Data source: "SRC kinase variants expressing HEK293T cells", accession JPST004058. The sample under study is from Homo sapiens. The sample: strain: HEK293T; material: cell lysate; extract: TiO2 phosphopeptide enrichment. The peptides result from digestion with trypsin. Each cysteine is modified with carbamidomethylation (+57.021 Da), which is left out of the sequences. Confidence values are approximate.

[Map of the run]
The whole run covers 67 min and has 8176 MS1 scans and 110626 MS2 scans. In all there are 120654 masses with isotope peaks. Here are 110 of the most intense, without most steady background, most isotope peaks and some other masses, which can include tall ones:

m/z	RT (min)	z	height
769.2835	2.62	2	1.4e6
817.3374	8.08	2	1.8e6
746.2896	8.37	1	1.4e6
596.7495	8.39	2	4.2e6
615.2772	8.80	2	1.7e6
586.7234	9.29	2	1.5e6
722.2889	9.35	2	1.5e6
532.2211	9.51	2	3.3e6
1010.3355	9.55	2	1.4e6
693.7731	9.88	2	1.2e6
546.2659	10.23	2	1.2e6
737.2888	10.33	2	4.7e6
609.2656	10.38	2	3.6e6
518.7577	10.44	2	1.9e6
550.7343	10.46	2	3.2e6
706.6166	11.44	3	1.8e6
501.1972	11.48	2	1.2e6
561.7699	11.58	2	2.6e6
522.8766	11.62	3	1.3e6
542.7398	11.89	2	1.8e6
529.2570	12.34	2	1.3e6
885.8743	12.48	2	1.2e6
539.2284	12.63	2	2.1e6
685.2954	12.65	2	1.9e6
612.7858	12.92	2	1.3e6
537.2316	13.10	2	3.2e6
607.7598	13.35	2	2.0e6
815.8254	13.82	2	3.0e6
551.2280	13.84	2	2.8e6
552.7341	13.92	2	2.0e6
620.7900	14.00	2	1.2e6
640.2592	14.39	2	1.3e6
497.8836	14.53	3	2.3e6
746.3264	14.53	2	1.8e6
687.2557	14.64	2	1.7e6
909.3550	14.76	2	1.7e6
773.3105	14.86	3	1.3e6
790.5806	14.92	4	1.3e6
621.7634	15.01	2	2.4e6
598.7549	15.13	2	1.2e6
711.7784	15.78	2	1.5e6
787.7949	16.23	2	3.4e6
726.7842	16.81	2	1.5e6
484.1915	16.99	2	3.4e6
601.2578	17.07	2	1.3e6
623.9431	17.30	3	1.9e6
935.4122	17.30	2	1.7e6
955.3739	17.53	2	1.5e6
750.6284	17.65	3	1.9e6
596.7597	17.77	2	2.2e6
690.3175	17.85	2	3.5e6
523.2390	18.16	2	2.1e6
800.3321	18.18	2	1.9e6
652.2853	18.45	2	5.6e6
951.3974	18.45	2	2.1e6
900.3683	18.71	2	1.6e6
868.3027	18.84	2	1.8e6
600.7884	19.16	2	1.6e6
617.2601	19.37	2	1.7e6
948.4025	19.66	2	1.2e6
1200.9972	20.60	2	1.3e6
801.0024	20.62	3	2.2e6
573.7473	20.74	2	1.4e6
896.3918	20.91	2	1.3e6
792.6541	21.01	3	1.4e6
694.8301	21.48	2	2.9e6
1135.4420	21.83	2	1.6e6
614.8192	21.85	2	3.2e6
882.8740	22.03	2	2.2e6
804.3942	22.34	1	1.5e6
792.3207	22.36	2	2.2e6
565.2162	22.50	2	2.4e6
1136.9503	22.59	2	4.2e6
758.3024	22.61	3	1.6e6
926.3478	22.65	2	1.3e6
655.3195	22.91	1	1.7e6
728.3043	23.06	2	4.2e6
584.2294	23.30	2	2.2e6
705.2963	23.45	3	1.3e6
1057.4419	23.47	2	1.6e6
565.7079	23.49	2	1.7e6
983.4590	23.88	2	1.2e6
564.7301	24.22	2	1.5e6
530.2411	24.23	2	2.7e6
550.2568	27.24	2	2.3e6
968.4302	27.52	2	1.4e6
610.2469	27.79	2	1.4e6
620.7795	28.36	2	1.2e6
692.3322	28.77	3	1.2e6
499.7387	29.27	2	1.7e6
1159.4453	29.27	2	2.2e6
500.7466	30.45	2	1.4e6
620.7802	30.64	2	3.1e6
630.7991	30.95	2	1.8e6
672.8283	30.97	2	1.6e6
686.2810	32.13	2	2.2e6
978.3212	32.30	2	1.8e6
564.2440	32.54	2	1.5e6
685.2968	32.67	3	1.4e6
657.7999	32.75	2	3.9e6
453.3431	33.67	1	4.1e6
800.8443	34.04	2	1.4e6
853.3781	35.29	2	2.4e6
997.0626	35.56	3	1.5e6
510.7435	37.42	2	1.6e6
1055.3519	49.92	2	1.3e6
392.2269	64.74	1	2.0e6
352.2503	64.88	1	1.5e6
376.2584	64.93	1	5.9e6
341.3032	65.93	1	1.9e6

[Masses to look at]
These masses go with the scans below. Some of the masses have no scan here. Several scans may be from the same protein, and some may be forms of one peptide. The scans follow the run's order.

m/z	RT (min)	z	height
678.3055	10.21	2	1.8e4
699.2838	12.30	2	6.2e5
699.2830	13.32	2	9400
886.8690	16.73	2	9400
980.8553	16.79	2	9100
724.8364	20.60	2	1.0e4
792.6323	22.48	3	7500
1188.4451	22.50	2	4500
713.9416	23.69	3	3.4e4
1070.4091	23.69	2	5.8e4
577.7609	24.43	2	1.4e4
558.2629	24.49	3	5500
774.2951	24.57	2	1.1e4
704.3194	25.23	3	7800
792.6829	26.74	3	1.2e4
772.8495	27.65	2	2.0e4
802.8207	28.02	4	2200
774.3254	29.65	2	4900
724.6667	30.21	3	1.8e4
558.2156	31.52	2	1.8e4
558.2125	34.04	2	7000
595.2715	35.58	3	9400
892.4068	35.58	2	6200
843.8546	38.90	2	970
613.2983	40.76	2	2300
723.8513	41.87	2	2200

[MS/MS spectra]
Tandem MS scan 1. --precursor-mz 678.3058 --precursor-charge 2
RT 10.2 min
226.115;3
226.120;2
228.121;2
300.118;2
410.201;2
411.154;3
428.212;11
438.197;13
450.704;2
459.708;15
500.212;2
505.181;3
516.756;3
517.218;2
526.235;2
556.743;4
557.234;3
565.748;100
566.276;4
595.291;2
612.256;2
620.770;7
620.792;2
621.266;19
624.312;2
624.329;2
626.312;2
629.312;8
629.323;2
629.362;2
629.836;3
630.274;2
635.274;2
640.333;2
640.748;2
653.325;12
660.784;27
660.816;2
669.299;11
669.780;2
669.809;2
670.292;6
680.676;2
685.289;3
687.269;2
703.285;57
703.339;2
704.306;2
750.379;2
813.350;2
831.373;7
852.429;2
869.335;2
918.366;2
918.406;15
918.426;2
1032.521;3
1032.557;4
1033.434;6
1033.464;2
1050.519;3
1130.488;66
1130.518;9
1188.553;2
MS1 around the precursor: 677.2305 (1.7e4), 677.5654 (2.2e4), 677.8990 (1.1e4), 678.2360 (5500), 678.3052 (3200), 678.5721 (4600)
Proposed peptides:
* PQPDSKPTY[Phospho]SR (0.98)
From: Bromodomain adjacent to zinc finger domain protein 1A (BAZ1A, Q9NRL2)
Assignments: y3 = 505.181 | y5 = 703.285 | y6 = 831.373 | y7 = 918.406 | y7++ = 459.708 | y8 = 1033.434 | y8++ = 517.218 | y9 = 1130.488 | y9++ = 565.748 | b2 = 226.120 | b4 = 438.197 | b6 = 653.325 | b7 = 750.379 | y7-H2O++ = 450.704 | y9-H2O++ = 556.743 | y9-NH3++ = 557.234 | y10-H2O++ = 620.770 | y10-NH3++ = 621.266 | a4 = 410.201 | precursor-H3PO4++ = 629.312 | precursor-H2O++ = 669.299 | int PDS = 300.118 | int PDSK = 428.212 | int PDSKPT = 626.312

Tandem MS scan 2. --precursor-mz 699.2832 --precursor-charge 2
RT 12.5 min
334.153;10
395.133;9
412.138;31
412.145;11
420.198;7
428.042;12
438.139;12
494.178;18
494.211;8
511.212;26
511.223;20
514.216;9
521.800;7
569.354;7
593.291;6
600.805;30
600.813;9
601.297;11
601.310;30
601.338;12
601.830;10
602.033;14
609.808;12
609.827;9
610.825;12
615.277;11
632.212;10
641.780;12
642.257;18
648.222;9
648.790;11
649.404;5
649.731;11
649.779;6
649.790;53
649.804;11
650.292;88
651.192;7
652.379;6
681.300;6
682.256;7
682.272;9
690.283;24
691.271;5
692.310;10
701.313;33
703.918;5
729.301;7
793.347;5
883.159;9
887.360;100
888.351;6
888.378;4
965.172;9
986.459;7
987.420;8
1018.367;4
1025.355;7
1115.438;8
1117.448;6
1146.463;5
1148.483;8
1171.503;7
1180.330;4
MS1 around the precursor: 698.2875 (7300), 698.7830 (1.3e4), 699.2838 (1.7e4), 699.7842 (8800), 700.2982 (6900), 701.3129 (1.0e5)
Proposed peptides:
* NHCVPPY[Phospho]SESK (0.75)
* NHCVPPYSES[Phospho]K (0.10)
* NHCVPPYS[Phospho]ESK (0.05)
The doubt is over which residue is modified.
From: Deoxynucleotidyltransferase terminal-interacting protein 2 (DNTTIP2, Q5QJE6)
Assignments under the best match: y7 = 887.360 | y9 = 1146.463 | y10++ = 642.257 | b3 = 412.138 | b4 = 511.212 | b4-NH3 = 494.178 | b8-NH3 = 1018.367 | precursor-H3PO4++ = 650.292 | precursor-H2O++ = 690.283

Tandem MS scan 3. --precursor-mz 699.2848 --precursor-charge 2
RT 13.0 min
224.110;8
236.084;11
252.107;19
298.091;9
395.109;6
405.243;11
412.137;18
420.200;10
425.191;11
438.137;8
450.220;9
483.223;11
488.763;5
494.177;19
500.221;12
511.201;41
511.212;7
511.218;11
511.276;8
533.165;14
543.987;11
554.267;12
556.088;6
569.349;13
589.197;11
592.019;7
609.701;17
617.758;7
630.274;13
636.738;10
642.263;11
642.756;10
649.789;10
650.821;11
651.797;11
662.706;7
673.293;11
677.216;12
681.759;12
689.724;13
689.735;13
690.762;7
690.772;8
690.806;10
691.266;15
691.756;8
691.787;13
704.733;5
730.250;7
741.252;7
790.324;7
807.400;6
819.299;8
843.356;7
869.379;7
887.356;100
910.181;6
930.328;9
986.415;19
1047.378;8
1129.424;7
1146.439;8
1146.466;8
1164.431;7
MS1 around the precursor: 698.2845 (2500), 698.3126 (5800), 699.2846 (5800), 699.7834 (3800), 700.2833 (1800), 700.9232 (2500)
Proposed peptides:
* NHCVPPY[Phospho]SESK (0.99)
From: Deoxynucleotidyltransferase terminal-interacting protein 2 (DNTTIP2, Q5QJE6)
Assignments: y4 = 450.220 | y7 = 887.356 | y8 = 986.415 | y9 = 1146.466 | y10++ = 642.263 | b2 = 252.107 | b3 = 412.137 | b4 = 511.212 | b9 = 1164.431 | y9-NH3 = 1129.424 | b3-NH3 = 395.109 | b4-NH3 = 494.177 | b7-H2O = 930.328 | a2 = 224.110 | precursor-NH3++ = 690.772 | int PPY[Phospho]SES = 741.252

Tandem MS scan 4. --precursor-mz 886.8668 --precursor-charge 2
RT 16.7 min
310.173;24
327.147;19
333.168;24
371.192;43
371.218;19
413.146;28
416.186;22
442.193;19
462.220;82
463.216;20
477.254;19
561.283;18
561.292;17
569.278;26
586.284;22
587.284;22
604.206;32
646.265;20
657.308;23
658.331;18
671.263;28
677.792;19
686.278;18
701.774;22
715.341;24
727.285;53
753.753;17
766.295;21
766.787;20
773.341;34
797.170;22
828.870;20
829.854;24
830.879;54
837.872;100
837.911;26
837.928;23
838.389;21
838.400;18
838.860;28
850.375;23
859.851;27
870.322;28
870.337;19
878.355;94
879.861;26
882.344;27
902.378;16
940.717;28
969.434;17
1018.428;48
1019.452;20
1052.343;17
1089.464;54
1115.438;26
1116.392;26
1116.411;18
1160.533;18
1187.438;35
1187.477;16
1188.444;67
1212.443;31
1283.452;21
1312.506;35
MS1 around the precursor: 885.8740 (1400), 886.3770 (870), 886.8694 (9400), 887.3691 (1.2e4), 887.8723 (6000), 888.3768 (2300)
Proposed peptides:
* LQESQAGS[Phospho]DTDVEEGK (0.50)
* LQESQAGSDT[Phospho]DVEEGK (0.20)
The doubt is over which residue is modified.
From: Mediator of DNA damage checkpoint protein 1 (MDC1, Q14676), if the peptide is right
Assignments under the best match: y4 = 462.220 | y5 = 561.292 | y10 = 1116.411 | y13++ = 701.774 | y14++ = 766.295 | b3 = 371.192 | b5 = 586.284 | b11 = 1212.443 | y10-H3PO4 = 1018.428 | y11-H3PO4 = 1089.464 | precursor-H3PO4++ = 837.872 | precursor-NH3++ = 878.355

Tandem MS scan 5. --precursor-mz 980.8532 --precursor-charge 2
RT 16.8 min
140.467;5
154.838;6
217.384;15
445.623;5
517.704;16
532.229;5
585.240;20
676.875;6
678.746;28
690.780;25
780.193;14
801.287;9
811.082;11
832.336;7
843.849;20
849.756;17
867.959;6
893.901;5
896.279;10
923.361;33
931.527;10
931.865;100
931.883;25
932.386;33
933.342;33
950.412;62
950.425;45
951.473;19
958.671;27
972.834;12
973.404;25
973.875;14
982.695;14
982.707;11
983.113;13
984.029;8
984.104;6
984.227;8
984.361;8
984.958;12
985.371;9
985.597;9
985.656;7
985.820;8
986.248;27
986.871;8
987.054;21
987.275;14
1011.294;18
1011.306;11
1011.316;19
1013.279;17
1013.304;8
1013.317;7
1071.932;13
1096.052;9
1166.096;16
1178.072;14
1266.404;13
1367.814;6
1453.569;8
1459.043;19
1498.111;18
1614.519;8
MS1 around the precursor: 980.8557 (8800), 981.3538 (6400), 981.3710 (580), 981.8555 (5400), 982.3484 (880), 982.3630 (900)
Proposed peptides:
* GRSS[Phospho]NAY[Phospho]DPSQMCAEK (0.45)
* GRS[Phospho]SNAY[Phospho]DPSQMCAEK (0.35)
* GRS[Phospho]S[Phospho]NAYDPSQMCAEK (0.05)
The doubt is over which residue is modified.
From: Bromodomain adjacent to zinc finger domain protein 1A (BAZ1A, Q9NRL2)
Assignments under the best match: y8 = 950.412 | b7 = 896.279 | b8 = 1011.294 | b13 = 1614.519 | y8-H2O = 932.386 | b12-H3PO4++ = 678.746 | precursor-H3PO4++ = 931.865

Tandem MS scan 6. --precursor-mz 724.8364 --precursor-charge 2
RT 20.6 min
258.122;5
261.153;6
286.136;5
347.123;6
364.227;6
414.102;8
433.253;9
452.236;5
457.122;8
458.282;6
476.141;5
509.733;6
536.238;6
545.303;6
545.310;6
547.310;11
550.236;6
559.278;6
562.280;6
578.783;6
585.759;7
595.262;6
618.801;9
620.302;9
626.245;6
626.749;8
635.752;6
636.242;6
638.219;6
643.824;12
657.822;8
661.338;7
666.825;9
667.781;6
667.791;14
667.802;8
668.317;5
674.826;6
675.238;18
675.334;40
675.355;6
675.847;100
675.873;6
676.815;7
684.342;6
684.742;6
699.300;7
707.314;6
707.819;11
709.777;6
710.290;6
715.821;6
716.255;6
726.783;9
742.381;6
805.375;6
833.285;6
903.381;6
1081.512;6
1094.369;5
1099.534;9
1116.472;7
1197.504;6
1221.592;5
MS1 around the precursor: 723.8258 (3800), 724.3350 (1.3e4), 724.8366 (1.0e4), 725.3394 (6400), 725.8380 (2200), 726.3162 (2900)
Proposed peptides:
* IHIS[Phospho]QEDNVANK at M+1 (0.99)
From: Bromodomain adjacent to zinc finger domain protein 1A (BAZ1A, Q9NRL2)
Assignments: y2 = 261.153 | y5 = 545.303 | y10 = 1197.504 | y11++ = 667.791 | b9 = 1116.472 | y10-H3PO4 = 1099.534 | y11-H3PO4++ = 618.801 | b4-H3PO4 = 433.253 | b7-H3PO4 = 805.375 | b9-NH3++ = 550.236 | precursor-H3PO4++ = 675.334 | precursor-NH3++ = 715.821

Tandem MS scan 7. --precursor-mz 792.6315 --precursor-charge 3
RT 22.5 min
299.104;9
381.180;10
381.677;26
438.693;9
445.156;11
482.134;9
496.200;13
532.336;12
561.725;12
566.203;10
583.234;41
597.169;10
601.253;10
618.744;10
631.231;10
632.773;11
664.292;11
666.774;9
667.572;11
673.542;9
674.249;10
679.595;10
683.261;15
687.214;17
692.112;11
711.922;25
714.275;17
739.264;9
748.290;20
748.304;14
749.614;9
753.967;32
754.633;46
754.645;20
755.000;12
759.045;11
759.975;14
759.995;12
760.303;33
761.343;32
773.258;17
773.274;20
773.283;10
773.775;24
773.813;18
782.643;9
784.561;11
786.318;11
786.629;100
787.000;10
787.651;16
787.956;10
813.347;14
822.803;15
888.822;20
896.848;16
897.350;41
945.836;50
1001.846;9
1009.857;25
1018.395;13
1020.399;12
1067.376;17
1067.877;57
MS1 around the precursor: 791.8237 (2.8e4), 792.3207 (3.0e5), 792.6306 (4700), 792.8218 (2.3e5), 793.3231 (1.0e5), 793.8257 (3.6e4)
Proposed peptides:
* ELDQDMVT[Phospho]EDEDDPGS[Phospho]HKR (0.99)
From: Bromodomain adjacent to zinc finger domain protein 1A (BAZ1A, Q9NRL2)
Assignments: y5 = 664.292 | y6 = 761.343 | y6++ = 381.180 | y7++ = 438.693 | y8++ = 496.200 | y12++ = 773.274 | y13++ = 822.803 | y15++ = 945.836 | y16++ = 1009.857 | y17++ = 1067.376 | y17+++ = 711.922 | y18+++ = 749.614 | b5 = 601.253 | y11-NH3++ = 674.249 | y13-H3PO4++ = 773.813 | y15-H3PO4++ = 896.848 | y17-H3PO4++ = 1018.395 | b5-H2O = 583.234 | b6-H2O = 714.275 | b7-H2O = 813.347 | precursor-H3PO4+++ = 759.975 | precursor-H2O+++ = 786.629 | precursor-H3PO4+++ isotope = 760.303 | y12++ isotope = 773.775

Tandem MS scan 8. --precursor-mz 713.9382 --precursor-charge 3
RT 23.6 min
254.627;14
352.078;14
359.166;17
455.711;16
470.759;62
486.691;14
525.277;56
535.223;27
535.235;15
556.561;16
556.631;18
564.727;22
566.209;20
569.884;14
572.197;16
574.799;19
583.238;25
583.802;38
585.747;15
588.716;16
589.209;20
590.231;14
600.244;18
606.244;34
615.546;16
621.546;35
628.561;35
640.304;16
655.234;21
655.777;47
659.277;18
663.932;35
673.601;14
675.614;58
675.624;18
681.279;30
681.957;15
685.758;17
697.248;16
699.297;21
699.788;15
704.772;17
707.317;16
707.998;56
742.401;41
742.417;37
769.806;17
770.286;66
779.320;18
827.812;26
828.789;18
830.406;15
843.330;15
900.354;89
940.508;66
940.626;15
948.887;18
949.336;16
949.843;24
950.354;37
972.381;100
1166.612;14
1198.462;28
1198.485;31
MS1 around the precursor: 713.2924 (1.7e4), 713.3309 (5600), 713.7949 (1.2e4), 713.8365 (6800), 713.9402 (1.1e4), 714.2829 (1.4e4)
Relative to scan 7, the neutral mass is about 236.08 Da lighter. Moved by the same mass, divided by the ion's charge: scan 7's y6 to 525.277 (y5 here), y12++ to 655.234 (y11++ here), y13++ to 704.772 (y12++ here), y15++ to 827.812 (y14++ here), y17++ to 949.336 (y16++ here).
Proposed peptides:
* ELDQDMVT[Phospho]EDEDDPGSHK (0.90)
From: Bromodomain adjacent to zinc finger domain protein 1A (BAZ1A, Q9NRL2)
Assignments: y5 = 525.277 | y6 = 640.304 | y10++ = 564.727 | y11++ = 655.234 | y12++ = 704.772 | y13++ = 770.286 | y14++ = 827.812 | y16++ = 949.336 | y5-NH3++ = 254.627 | y11-H3PO4++ = 606.244 | y12-H3PO4++ = 655.777 | y16-H3PO4++ = 900.354 | b5-H2O = 583.238 | precursor-H3PO4+++ = 681.279 | y16++ isotope = 949.843

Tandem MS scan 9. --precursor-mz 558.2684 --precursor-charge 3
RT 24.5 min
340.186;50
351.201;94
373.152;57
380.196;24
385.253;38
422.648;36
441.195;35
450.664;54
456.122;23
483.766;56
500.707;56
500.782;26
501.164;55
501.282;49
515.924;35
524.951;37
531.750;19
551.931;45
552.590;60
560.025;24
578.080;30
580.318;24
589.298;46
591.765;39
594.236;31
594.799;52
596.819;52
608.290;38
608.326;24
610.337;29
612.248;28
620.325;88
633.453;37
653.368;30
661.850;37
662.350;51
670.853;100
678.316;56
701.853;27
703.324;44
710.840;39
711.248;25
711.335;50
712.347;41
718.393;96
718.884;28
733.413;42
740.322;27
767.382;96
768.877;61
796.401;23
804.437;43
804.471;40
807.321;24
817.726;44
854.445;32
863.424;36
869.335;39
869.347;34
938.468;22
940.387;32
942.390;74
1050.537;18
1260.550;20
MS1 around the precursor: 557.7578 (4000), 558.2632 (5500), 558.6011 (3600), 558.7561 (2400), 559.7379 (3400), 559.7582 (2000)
Proposed peptides:
* PGLTY[Phospho]QEALESEKK (0.65)
From: Bromodomain adjacent to zinc finger domain protein 1A (BAZ1A, Q9NRL2), if the peptide is right
Assignments: y5 = 620.325 | y6 = 733.413 | y7 = 804.437 | y11++ = 703.324 | b5 = 612.248 | b7 = 869.347 | b8 = 940.387 | b4-H2O = 351.201 | b5-H2O = 594.236 | precursor-NH3+++ = 552.590

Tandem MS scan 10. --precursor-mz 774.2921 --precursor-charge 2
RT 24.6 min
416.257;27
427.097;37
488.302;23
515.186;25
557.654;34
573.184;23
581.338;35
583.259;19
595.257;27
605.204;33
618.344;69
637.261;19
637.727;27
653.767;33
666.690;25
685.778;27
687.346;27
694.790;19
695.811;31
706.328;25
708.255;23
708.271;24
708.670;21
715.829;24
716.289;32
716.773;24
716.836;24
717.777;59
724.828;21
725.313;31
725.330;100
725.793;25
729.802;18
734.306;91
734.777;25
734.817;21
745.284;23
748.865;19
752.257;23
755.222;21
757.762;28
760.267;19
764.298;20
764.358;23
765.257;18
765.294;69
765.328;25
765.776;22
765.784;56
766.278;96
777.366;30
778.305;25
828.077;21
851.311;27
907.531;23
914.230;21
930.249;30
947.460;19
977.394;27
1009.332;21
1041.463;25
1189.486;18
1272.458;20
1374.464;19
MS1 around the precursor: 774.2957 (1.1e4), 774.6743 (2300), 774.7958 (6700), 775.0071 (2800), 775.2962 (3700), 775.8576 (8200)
Proposed peptides:
* DY[Phospho]GRY[Phospho]DMAQLR (0.90)
From: tRNA N(3)-cytidine methyltransferase METTL2A (METTL2A, Q96IZ6) (or a close relative)
Assignments: y3 = 416.257 | y5 = 618.344 | y9++ = 595.257 | y10++ = 716.773 | b6 = 930.249 | y10-NH3++ = 708.271 | b8-H2O++ = 557.654 | precursor-H3PO4++ = 725.313 | precursor-H2O++ = 765.294 | precursor-NH3++ = 765.776

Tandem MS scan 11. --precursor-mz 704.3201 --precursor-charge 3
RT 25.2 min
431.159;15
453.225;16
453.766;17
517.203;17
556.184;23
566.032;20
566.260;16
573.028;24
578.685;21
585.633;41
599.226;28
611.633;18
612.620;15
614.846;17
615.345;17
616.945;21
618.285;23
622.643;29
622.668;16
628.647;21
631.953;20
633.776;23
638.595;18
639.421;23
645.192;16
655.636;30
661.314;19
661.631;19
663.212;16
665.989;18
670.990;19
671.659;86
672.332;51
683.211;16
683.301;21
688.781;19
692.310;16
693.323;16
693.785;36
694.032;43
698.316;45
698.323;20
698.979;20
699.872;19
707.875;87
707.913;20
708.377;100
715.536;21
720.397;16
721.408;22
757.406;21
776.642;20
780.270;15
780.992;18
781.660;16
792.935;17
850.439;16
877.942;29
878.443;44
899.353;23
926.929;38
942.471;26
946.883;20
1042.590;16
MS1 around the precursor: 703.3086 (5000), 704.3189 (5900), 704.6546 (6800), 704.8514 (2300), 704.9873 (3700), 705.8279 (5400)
Proposed peptides:
* [Acetyl]-SEGDS[Phospho]VGESVHGKPSVVYR (0.90)
From: Protein RER1 (RER1, O15258)
Assignments: y6 = 720.397 | y9 = 1042.590 | y11++ = 614.846 | y13++ = 707.875 | y14++ = 757.406 | y17++ = 926.929 | y17+++ = 618.285 | y17-H3PO4++ = 877.942 | y18-H3PO4++ = 942.471 | b6-H3PO4 = 599.226 | precursor-H3PO4+++ = 671.659 | precursor-H2O+++ = 698.316 | y11++ isotope = 615.345 | y13++ isotope = 708.377 | y17-H3PO4++ isotope = 878.443

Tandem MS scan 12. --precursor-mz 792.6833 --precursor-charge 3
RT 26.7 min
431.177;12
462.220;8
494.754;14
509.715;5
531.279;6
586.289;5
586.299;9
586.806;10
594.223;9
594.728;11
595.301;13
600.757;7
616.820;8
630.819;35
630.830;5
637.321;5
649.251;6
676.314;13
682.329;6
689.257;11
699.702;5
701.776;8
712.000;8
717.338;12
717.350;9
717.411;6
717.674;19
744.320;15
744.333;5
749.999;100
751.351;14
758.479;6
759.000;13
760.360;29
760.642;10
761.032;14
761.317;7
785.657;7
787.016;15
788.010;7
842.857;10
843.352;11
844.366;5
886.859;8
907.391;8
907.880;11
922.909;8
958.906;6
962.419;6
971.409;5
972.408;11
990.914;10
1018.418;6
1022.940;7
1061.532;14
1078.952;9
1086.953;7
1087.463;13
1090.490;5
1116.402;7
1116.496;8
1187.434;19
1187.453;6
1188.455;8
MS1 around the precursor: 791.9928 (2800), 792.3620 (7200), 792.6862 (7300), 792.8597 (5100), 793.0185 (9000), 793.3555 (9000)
Proposed peptides:
* GAPGLAHLQESQAGS[Phospho]DTDVEEGK (0.80)
* GAPGLAHLQESQAGSDT[Phospho]DVEEGK (0.20)
The doubt is over which residue is modified.
From: Mediator of DNA damage checkpoint protein 1 (MDC1, Q14676)
Assignments under the best match: y4 = 462.220 | y6 = 676.314 | y10 = 1116.402 | y11 = 1187.453 | y11++ = 594.223 | y13++ = 701.776 | y16++ = 886.859 | y18++ = 990.914 | y21+++ = 749.999 | b8 = 717.411 | b11 = 1061.532 | b11++ = 531.279 | b12++ = 595.301 | b13++ = 630.819 | b21++ = 1086.953 | y10-H3PO4 = 1018.418 | y10-H3PO4++ = 509.715 | y12-H2O++ = 649.251 | b7-H2O = 586.299 | b16-H3PO4++ = 751.351 | precursor-NH3+++ = 787.016 | int DTDV = 431.177 | y11++ isotope = 594.728 | b21++ isotope = 1087.463 | y11 isotope = 1188.455

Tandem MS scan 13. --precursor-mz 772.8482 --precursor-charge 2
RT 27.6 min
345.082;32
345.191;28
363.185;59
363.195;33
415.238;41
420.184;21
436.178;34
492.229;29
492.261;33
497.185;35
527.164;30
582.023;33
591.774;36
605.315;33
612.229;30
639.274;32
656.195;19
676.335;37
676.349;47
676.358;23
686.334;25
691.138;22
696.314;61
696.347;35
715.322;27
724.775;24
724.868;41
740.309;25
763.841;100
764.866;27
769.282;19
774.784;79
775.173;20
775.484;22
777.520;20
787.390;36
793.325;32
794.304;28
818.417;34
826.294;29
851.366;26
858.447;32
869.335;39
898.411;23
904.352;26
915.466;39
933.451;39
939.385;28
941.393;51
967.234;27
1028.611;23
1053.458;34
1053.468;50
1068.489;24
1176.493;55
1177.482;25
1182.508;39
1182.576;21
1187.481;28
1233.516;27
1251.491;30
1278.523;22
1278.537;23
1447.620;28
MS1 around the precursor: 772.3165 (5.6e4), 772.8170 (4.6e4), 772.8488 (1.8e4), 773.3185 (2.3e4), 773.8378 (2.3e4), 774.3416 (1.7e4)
Proposed peptides:
* PGLTY[Phospho]QEALESEK (0.99)
From: Bromodomain adjacent to zinc finger domain protein 1A (BAZ1A, Q9NRL2)
Assignments: y3 = 363.185 | y4 = 492.229 | y5 = 605.315 | y6 = 676.349 | y8 = 933.451 | y9 = 1176.493 | y10++ = 639.274 | y12 = 1447.620 | b6 = 740.309 | b7 = 869.335 | b9 = 1053.468 | b10 = 1182.508 | y7-H2O = 787.390 | y12-H2O++ = 715.322 | precursor-H2O++ = 763.841

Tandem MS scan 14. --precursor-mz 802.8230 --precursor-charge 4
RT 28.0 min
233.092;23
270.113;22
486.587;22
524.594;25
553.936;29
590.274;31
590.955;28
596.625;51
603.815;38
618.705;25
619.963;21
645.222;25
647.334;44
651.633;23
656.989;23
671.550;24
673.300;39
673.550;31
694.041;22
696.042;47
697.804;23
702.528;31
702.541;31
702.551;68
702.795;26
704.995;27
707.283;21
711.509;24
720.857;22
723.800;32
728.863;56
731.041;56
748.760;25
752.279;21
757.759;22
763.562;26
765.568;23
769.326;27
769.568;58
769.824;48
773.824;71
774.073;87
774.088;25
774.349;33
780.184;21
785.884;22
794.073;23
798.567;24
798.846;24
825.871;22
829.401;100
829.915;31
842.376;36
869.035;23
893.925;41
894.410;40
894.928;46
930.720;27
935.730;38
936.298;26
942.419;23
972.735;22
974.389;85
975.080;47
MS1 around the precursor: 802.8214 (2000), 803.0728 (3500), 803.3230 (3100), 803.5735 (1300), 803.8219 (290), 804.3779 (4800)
Proposed peptides:
* GTEPS[Phospho]TDGETS[Phospho]EAESNYSVSEHHDTILR (0.15)
* GT[Phospho]EPS[Phospho]TDGETSEAESNYSVSEHHDTILR (0.15)
* GTEPS[Phospho]T[Phospho]DGETSEAESNYSVSEHHDTILR (0.10)
* GT[Phospho]EPSTDGETS[Phospho]EAESNYSVSEHHDTILR (0.10)
The doubt is over which residue is modified.
From: Deoxynucleotidyltransferase terminal-interacting protein 2 (DNTTIP2, Q5QJE6), if the peptide is right
Assignments under the best match: y10++ = 603.815 | y11++ = 647.334 | y12++ = 728.863 | y13++ = 785.884 | y14++ = 829.401 | y15++ = 893.925 | y16+++ = 619.963 | y25+++ = 974.389 | y25++++ = 731.041 | b9-H2O = 936.298 | precursor-NH3++++ = 798.567

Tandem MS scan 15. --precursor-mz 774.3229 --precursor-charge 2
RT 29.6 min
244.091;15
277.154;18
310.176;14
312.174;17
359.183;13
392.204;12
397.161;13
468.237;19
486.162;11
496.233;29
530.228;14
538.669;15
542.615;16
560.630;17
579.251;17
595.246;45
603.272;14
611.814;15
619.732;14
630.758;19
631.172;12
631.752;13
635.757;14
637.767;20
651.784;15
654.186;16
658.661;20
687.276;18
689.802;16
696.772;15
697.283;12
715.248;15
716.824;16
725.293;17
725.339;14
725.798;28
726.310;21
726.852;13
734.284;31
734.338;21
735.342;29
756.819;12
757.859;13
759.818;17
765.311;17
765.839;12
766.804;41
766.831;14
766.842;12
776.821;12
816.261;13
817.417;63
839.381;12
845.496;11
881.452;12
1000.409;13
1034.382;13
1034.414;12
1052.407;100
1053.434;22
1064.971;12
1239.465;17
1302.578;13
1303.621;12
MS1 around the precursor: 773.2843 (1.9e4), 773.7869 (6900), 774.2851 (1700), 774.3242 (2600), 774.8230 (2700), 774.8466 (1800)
Proposed peptides:
* VGMAHPY[Phospho]ESWYK (0.90)
From: Transcription factor Sp9 (SP9, P0CG40)
Assignments: y2 = 310.176 | y8++ = 595.246 | y9++ = 630.758 | b5 = 496.233 | b9 = 1052.407 | b10++ = 619.732 | y7-H2O = 1034.414 | y10-H2O++ = 687.276 | b9-H2O = 1034.382 | a5 = 468.237 | precursor-H3PO4++ = 725.339 | precursor-H2O++ = 765.311

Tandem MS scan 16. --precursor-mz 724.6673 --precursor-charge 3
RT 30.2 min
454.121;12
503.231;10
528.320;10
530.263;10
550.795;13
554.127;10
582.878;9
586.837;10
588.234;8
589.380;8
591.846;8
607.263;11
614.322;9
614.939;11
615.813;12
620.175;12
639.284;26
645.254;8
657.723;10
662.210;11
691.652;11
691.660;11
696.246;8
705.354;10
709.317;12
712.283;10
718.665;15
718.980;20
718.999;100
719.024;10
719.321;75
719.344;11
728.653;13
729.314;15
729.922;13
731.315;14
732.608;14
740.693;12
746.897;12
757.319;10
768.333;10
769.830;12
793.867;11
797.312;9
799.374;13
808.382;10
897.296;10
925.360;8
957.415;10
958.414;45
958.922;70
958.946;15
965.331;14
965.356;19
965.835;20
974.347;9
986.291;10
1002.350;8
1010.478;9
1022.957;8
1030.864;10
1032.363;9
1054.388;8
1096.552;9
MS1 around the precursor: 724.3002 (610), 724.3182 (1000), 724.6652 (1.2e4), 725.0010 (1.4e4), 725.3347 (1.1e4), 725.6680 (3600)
Proposed peptides:
* QKPPADLRPDEEVFY[Phospho]CK (0.90)
From: Bromodomain adjacent to zinc finger domain protein 1A (BAZ1A, Q9NRL2)
Assignments: y6 = 925.360 | y7 = 1054.388 | y11++ = 768.333 | y15++ = 958.414 | y15+++ = 639.284 | b10-H2O++ = 550.795 | b11-NH3++ = 615.813 | precursor-H2O+++ = 718.665 | precursor-NH3+++ = 718.999 | y15++ isotope = 958.922

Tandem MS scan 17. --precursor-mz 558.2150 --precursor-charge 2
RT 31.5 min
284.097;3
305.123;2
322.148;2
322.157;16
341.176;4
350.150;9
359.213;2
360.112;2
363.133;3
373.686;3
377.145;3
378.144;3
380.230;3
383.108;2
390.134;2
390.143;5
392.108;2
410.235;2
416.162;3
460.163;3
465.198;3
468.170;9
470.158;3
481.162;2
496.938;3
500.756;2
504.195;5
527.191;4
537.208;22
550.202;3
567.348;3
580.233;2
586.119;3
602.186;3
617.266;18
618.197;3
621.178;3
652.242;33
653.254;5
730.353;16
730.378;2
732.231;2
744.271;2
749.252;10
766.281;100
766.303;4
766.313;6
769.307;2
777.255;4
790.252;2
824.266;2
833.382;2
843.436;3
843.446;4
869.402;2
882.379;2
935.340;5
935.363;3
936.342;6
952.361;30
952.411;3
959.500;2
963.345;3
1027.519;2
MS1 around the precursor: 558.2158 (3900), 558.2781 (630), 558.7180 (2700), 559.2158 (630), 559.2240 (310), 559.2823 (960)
Proposed peptides:
* YWNDFY[Phospho]K (0.99)
From: tRNA N(3)-cytidine methyltransferase METTL2A (METTL2A, Q96IZ6) (or a close relative)
Assignments: y2 = 390.143 | y3 = 537.208 | y4 = 652.242 | y5 = 766.281 | y6 = 952.361 | b2 = 350.150 | y5-NH3 = 749.252 | y6-NH3 = 935.340 | y6-NH3++ = 468.170 | a2 = 322.157 | int NDF = 377.145 | y6-NH3 isotope = 936.342

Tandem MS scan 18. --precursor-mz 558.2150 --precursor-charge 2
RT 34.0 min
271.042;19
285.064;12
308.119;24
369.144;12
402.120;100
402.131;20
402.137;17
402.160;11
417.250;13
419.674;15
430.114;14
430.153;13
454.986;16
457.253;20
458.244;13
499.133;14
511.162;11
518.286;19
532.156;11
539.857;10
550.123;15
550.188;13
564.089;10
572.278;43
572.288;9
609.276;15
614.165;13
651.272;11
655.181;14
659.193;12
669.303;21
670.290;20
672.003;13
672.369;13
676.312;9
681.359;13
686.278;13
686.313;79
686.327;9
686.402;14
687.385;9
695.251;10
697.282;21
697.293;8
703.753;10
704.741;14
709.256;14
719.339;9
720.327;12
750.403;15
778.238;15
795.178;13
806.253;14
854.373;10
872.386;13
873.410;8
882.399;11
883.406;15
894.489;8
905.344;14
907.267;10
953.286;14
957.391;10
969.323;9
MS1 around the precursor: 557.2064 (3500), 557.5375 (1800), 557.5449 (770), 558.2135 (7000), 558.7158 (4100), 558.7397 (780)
Proposed peptides:
* Y[Phospho]WNDFYK (0.99)
From: tRNA N(3)-cytidine methyltransferase METTL2A (METTL2A, Q96IZ6) (or a close relative)
Assignments: y3 = 457.253 | y4 = 572.278 | y5 = 686.313 | y6 = 872.386 | b2 = 430.114 | b4 = 659.193 | b5 = 806.253 | b6 = 969.323 | y6-H2O = 854.373 | a2 = 402.120

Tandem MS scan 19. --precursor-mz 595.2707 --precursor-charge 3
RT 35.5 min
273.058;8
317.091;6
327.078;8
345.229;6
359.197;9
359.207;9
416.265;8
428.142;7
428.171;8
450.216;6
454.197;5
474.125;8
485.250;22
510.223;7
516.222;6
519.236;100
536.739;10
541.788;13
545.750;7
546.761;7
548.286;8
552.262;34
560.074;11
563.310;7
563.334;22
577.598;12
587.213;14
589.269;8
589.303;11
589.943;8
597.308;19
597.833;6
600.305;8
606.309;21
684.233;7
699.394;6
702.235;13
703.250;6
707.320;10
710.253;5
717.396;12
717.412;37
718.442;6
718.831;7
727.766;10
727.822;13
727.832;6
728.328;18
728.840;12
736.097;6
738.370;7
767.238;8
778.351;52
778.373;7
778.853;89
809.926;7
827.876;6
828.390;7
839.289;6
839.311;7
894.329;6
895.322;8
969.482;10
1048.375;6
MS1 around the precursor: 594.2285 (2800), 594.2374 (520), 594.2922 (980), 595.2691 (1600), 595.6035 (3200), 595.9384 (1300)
Proposed peptides:
* EVTY[Phospho]ELDHPGFQIR (0.99)
From: CCR4-NOT transcription complex subunit 1 (CNOT1, A5YKK6)
Assignments: y3 = 416.265 | y4 = 563.334 | y6 = 717.412 | y6++ = 359.207 | y8 = 969.482 | y8++ = 485.250 | y9++ = 541.788 | y10++ = 606.309 | y11++ = 727.822 | y12++ = 778.351 | y12+++ = 519.236 | y13++ = 827.876 | y13+++ = 552.262 | b5 = 702.235 | y10-H2O++ = 597.308 | y11-H2O++ = 718.831 | b5-H2O = 684.233 | precursor-H2O+++ = 589.269 | int TY[Phospho]E = 474.125 | int TY[Phospho]EL = 587.213 | y11++ isotope = 728.328 | y12++ isotope = 778.853

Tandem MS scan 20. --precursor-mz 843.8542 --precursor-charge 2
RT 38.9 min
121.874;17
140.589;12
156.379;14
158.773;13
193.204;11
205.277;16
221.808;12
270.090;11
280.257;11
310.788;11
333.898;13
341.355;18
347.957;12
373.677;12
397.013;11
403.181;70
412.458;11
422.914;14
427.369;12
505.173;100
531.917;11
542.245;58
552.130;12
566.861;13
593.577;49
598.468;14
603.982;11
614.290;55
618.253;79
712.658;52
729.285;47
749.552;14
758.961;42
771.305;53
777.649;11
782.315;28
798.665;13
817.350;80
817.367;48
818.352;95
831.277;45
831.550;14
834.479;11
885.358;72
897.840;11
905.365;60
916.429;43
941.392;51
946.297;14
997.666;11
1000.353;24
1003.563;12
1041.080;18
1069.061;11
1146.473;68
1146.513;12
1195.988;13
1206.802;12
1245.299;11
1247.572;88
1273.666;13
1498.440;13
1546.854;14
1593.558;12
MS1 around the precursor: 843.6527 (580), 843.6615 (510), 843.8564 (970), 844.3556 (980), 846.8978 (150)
Proposed peptides:
* [Gln->pyro-Glu]-QAWATDDVAQIY[Phospho]DK (0.90)
From: CCR4-NOT transcription complex subunit 1 (CNOT1, A5YKK6)
Assignments: y3 = 505.173 | y4 = 618.253 | y6 = 817.350 | y7 = 916.429 | y9 = 1146.473 | b7 = 771.305 | b9 = 941.392 | y5-NH3 = 729.285

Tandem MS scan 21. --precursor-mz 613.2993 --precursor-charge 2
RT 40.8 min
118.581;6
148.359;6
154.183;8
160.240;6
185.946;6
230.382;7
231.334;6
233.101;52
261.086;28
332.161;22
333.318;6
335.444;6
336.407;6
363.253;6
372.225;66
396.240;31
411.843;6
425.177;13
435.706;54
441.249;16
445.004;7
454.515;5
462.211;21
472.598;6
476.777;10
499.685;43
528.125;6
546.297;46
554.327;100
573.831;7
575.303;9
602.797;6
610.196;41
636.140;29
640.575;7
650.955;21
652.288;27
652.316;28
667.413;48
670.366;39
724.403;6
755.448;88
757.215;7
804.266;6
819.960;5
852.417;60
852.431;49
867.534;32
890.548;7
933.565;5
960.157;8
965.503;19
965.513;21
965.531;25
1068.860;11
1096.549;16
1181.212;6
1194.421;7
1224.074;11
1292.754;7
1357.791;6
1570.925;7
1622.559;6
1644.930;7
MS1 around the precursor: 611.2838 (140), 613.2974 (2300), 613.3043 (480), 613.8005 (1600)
Proposed peptides:
* EMISLLS[Phospho]PQK (0.99)
From: Afadin- and alpha-actinin-binding protein (SSX2IP, Q9Y2D8)
Assignments: y3 = 372.225 | y5 = 652.316 | y7 = 852.417 | y8 = 965.503 | y9 = 1096.549 | b2 = 261.086 | y4-H3PO4 = 441.249 | y5-H3PO4 = 554.327 | y6-H3PO4 = 667.413 | y8-H3PO4 = 867.534 | int MIS = 332.161

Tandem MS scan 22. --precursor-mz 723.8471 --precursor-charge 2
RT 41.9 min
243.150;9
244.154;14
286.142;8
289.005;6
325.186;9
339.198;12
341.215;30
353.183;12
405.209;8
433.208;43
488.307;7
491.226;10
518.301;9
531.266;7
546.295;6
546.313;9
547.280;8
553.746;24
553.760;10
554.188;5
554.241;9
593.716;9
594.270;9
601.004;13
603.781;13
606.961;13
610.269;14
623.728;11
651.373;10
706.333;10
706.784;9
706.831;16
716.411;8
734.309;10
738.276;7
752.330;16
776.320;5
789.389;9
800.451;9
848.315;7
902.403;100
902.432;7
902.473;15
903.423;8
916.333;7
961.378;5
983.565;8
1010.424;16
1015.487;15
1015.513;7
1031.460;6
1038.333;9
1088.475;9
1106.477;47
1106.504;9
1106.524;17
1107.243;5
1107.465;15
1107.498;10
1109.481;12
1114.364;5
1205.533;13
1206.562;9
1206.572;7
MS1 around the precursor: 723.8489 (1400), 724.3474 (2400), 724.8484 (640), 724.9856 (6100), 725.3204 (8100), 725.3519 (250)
Proposed peptides:
* IQVPDY[Phospho]YDIIK (0.80)
* IQVPDYY[Phospho]DIIK (0.05)
The doubt is over which residue is modified.
From: Bromodomain adjacent to zinc finger domain protein 1A (BAZ1A, Q9NRL2)
Assignments under the best match: y4 = 488.307 | y5 = 651.373 | y8 = 1106.477 | y8++ = 553.746 | y9 = 1205.533 | b3 = 341.215 | y8-H2O = 1088.475 | y9-H2O++ = 594.270
Further peaks fit a co-eluting peptide: DAVFIPAGWDNDK (2+), giving b4 = 433.208 | b5 = 546.295 | y6 = 734.309 | y8 = 902.403 | y9 = 1015.487

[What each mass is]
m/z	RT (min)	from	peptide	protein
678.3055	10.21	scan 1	PQPDSKPTY[Phospho]SR	BAZ1A
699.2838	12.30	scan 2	NHCVPPY[Phospho]SESK (site uncertain)	DNTTIP2
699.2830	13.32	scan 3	NHCVPPY[Phospho]SESK	DNTTIP2
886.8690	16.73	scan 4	LQESQAGS[Phospho]DTDVEEGK (uncertain)	MDC1, if the peptide is right
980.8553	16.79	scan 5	GRSS[Phospho]NAY[Phospho]DPSQMCAEK (site uncertain)	BAZ1A
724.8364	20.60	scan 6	IHIS[Phospho]QEDNVANK at M+1	BAZ1A
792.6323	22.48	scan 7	ELDQDMVT[Phospho]EDEDDPGS[Phospho]HKR	BAZ1A
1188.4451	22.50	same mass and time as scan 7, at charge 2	ELDQDMVT[Phospho]EDEDDPGS[Phospho]HKR	BAZ1A
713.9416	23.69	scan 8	ELDQDMVT[Phospho]EDEDDPGSHK	BAZ1A
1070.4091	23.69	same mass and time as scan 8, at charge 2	ELDQDMVT[Phospho]EDEDDPGSHK	BAZ1A
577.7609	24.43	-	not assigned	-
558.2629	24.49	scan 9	PGLTY[Phospho]QEALESEKK (uncertain)	BAZ1A, if the peptide is right
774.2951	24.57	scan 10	DY[Phospho]GRY[Phospho]DMAQLR	METTL2A (or a close relative)
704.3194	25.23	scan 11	[Acetyl]-SEGDS[Phospho]VGESVHGKPSVVYR	RER1
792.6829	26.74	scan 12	GAPGLAHLQESQAGS[Phospho]DTDVEEGK (site uncertain)	MDC1
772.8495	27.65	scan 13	PGLTY[Phospho]QEALESEK	BAZ1A
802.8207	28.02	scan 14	GTEPS[Phospho]TDGETS[Phospho]EAESNYSVSEHHDTILR (only a guess)	DNTTIP2, if the peptide is right
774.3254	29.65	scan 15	VGMAHPY[Phospho]ESWYK	SP9
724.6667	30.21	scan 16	QKPPADLRPDEEVFY[Phospho]CK	BAZ1A
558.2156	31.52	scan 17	YWNDFY[Phospho]K	METTL2A (or a close relative)
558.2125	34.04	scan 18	Y[Phospho]WNDFYK	METTL2A (or a close relative)
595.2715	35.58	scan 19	EVTY[Phospho]ELDHPGFQIR	CNOT1
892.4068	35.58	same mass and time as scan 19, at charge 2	EVTY[Phospho]ELDHPGFQIR	CNOT1
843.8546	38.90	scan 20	[Gln->pyro-Glu]-QAWATDDVAQIY[Phospho]DK	CNOT1
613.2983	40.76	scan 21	EMISLLS[Phospho]PQK	SSX2IP
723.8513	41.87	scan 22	IQVPDY[Phospho]YDIIK (site uncertain)	BAZ1A

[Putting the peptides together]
- Scans 1, 5, 6, 7, 8, 13, 16 and 22: 8 peptides of Bromodomain adjacent to zinc finger domain protein 1A (BAZ1A, Q9NRL2). These scans cover residues 12-28, 60-72, 283-294, 724-742, 947-973 and 1461-1471 of its 1556 residues. Scan 9 may belong here too.
- Scans 10, 17 and 18: 2 peptides of tRNA N(3)-cytidine methyltransferase METTL2A (METTL2A, Q96IZ6). These scans cover residues 77-83 and 292-302 of its 378 residues. Each could also come from a close relative.
- Scans 19 and 20: 2 peptides of CCR4-NOT transcription complex subunit 1 (CNOT1, A5YKK6). These scans cover residues 356-369 and 1601-1614 of its 2376 residues.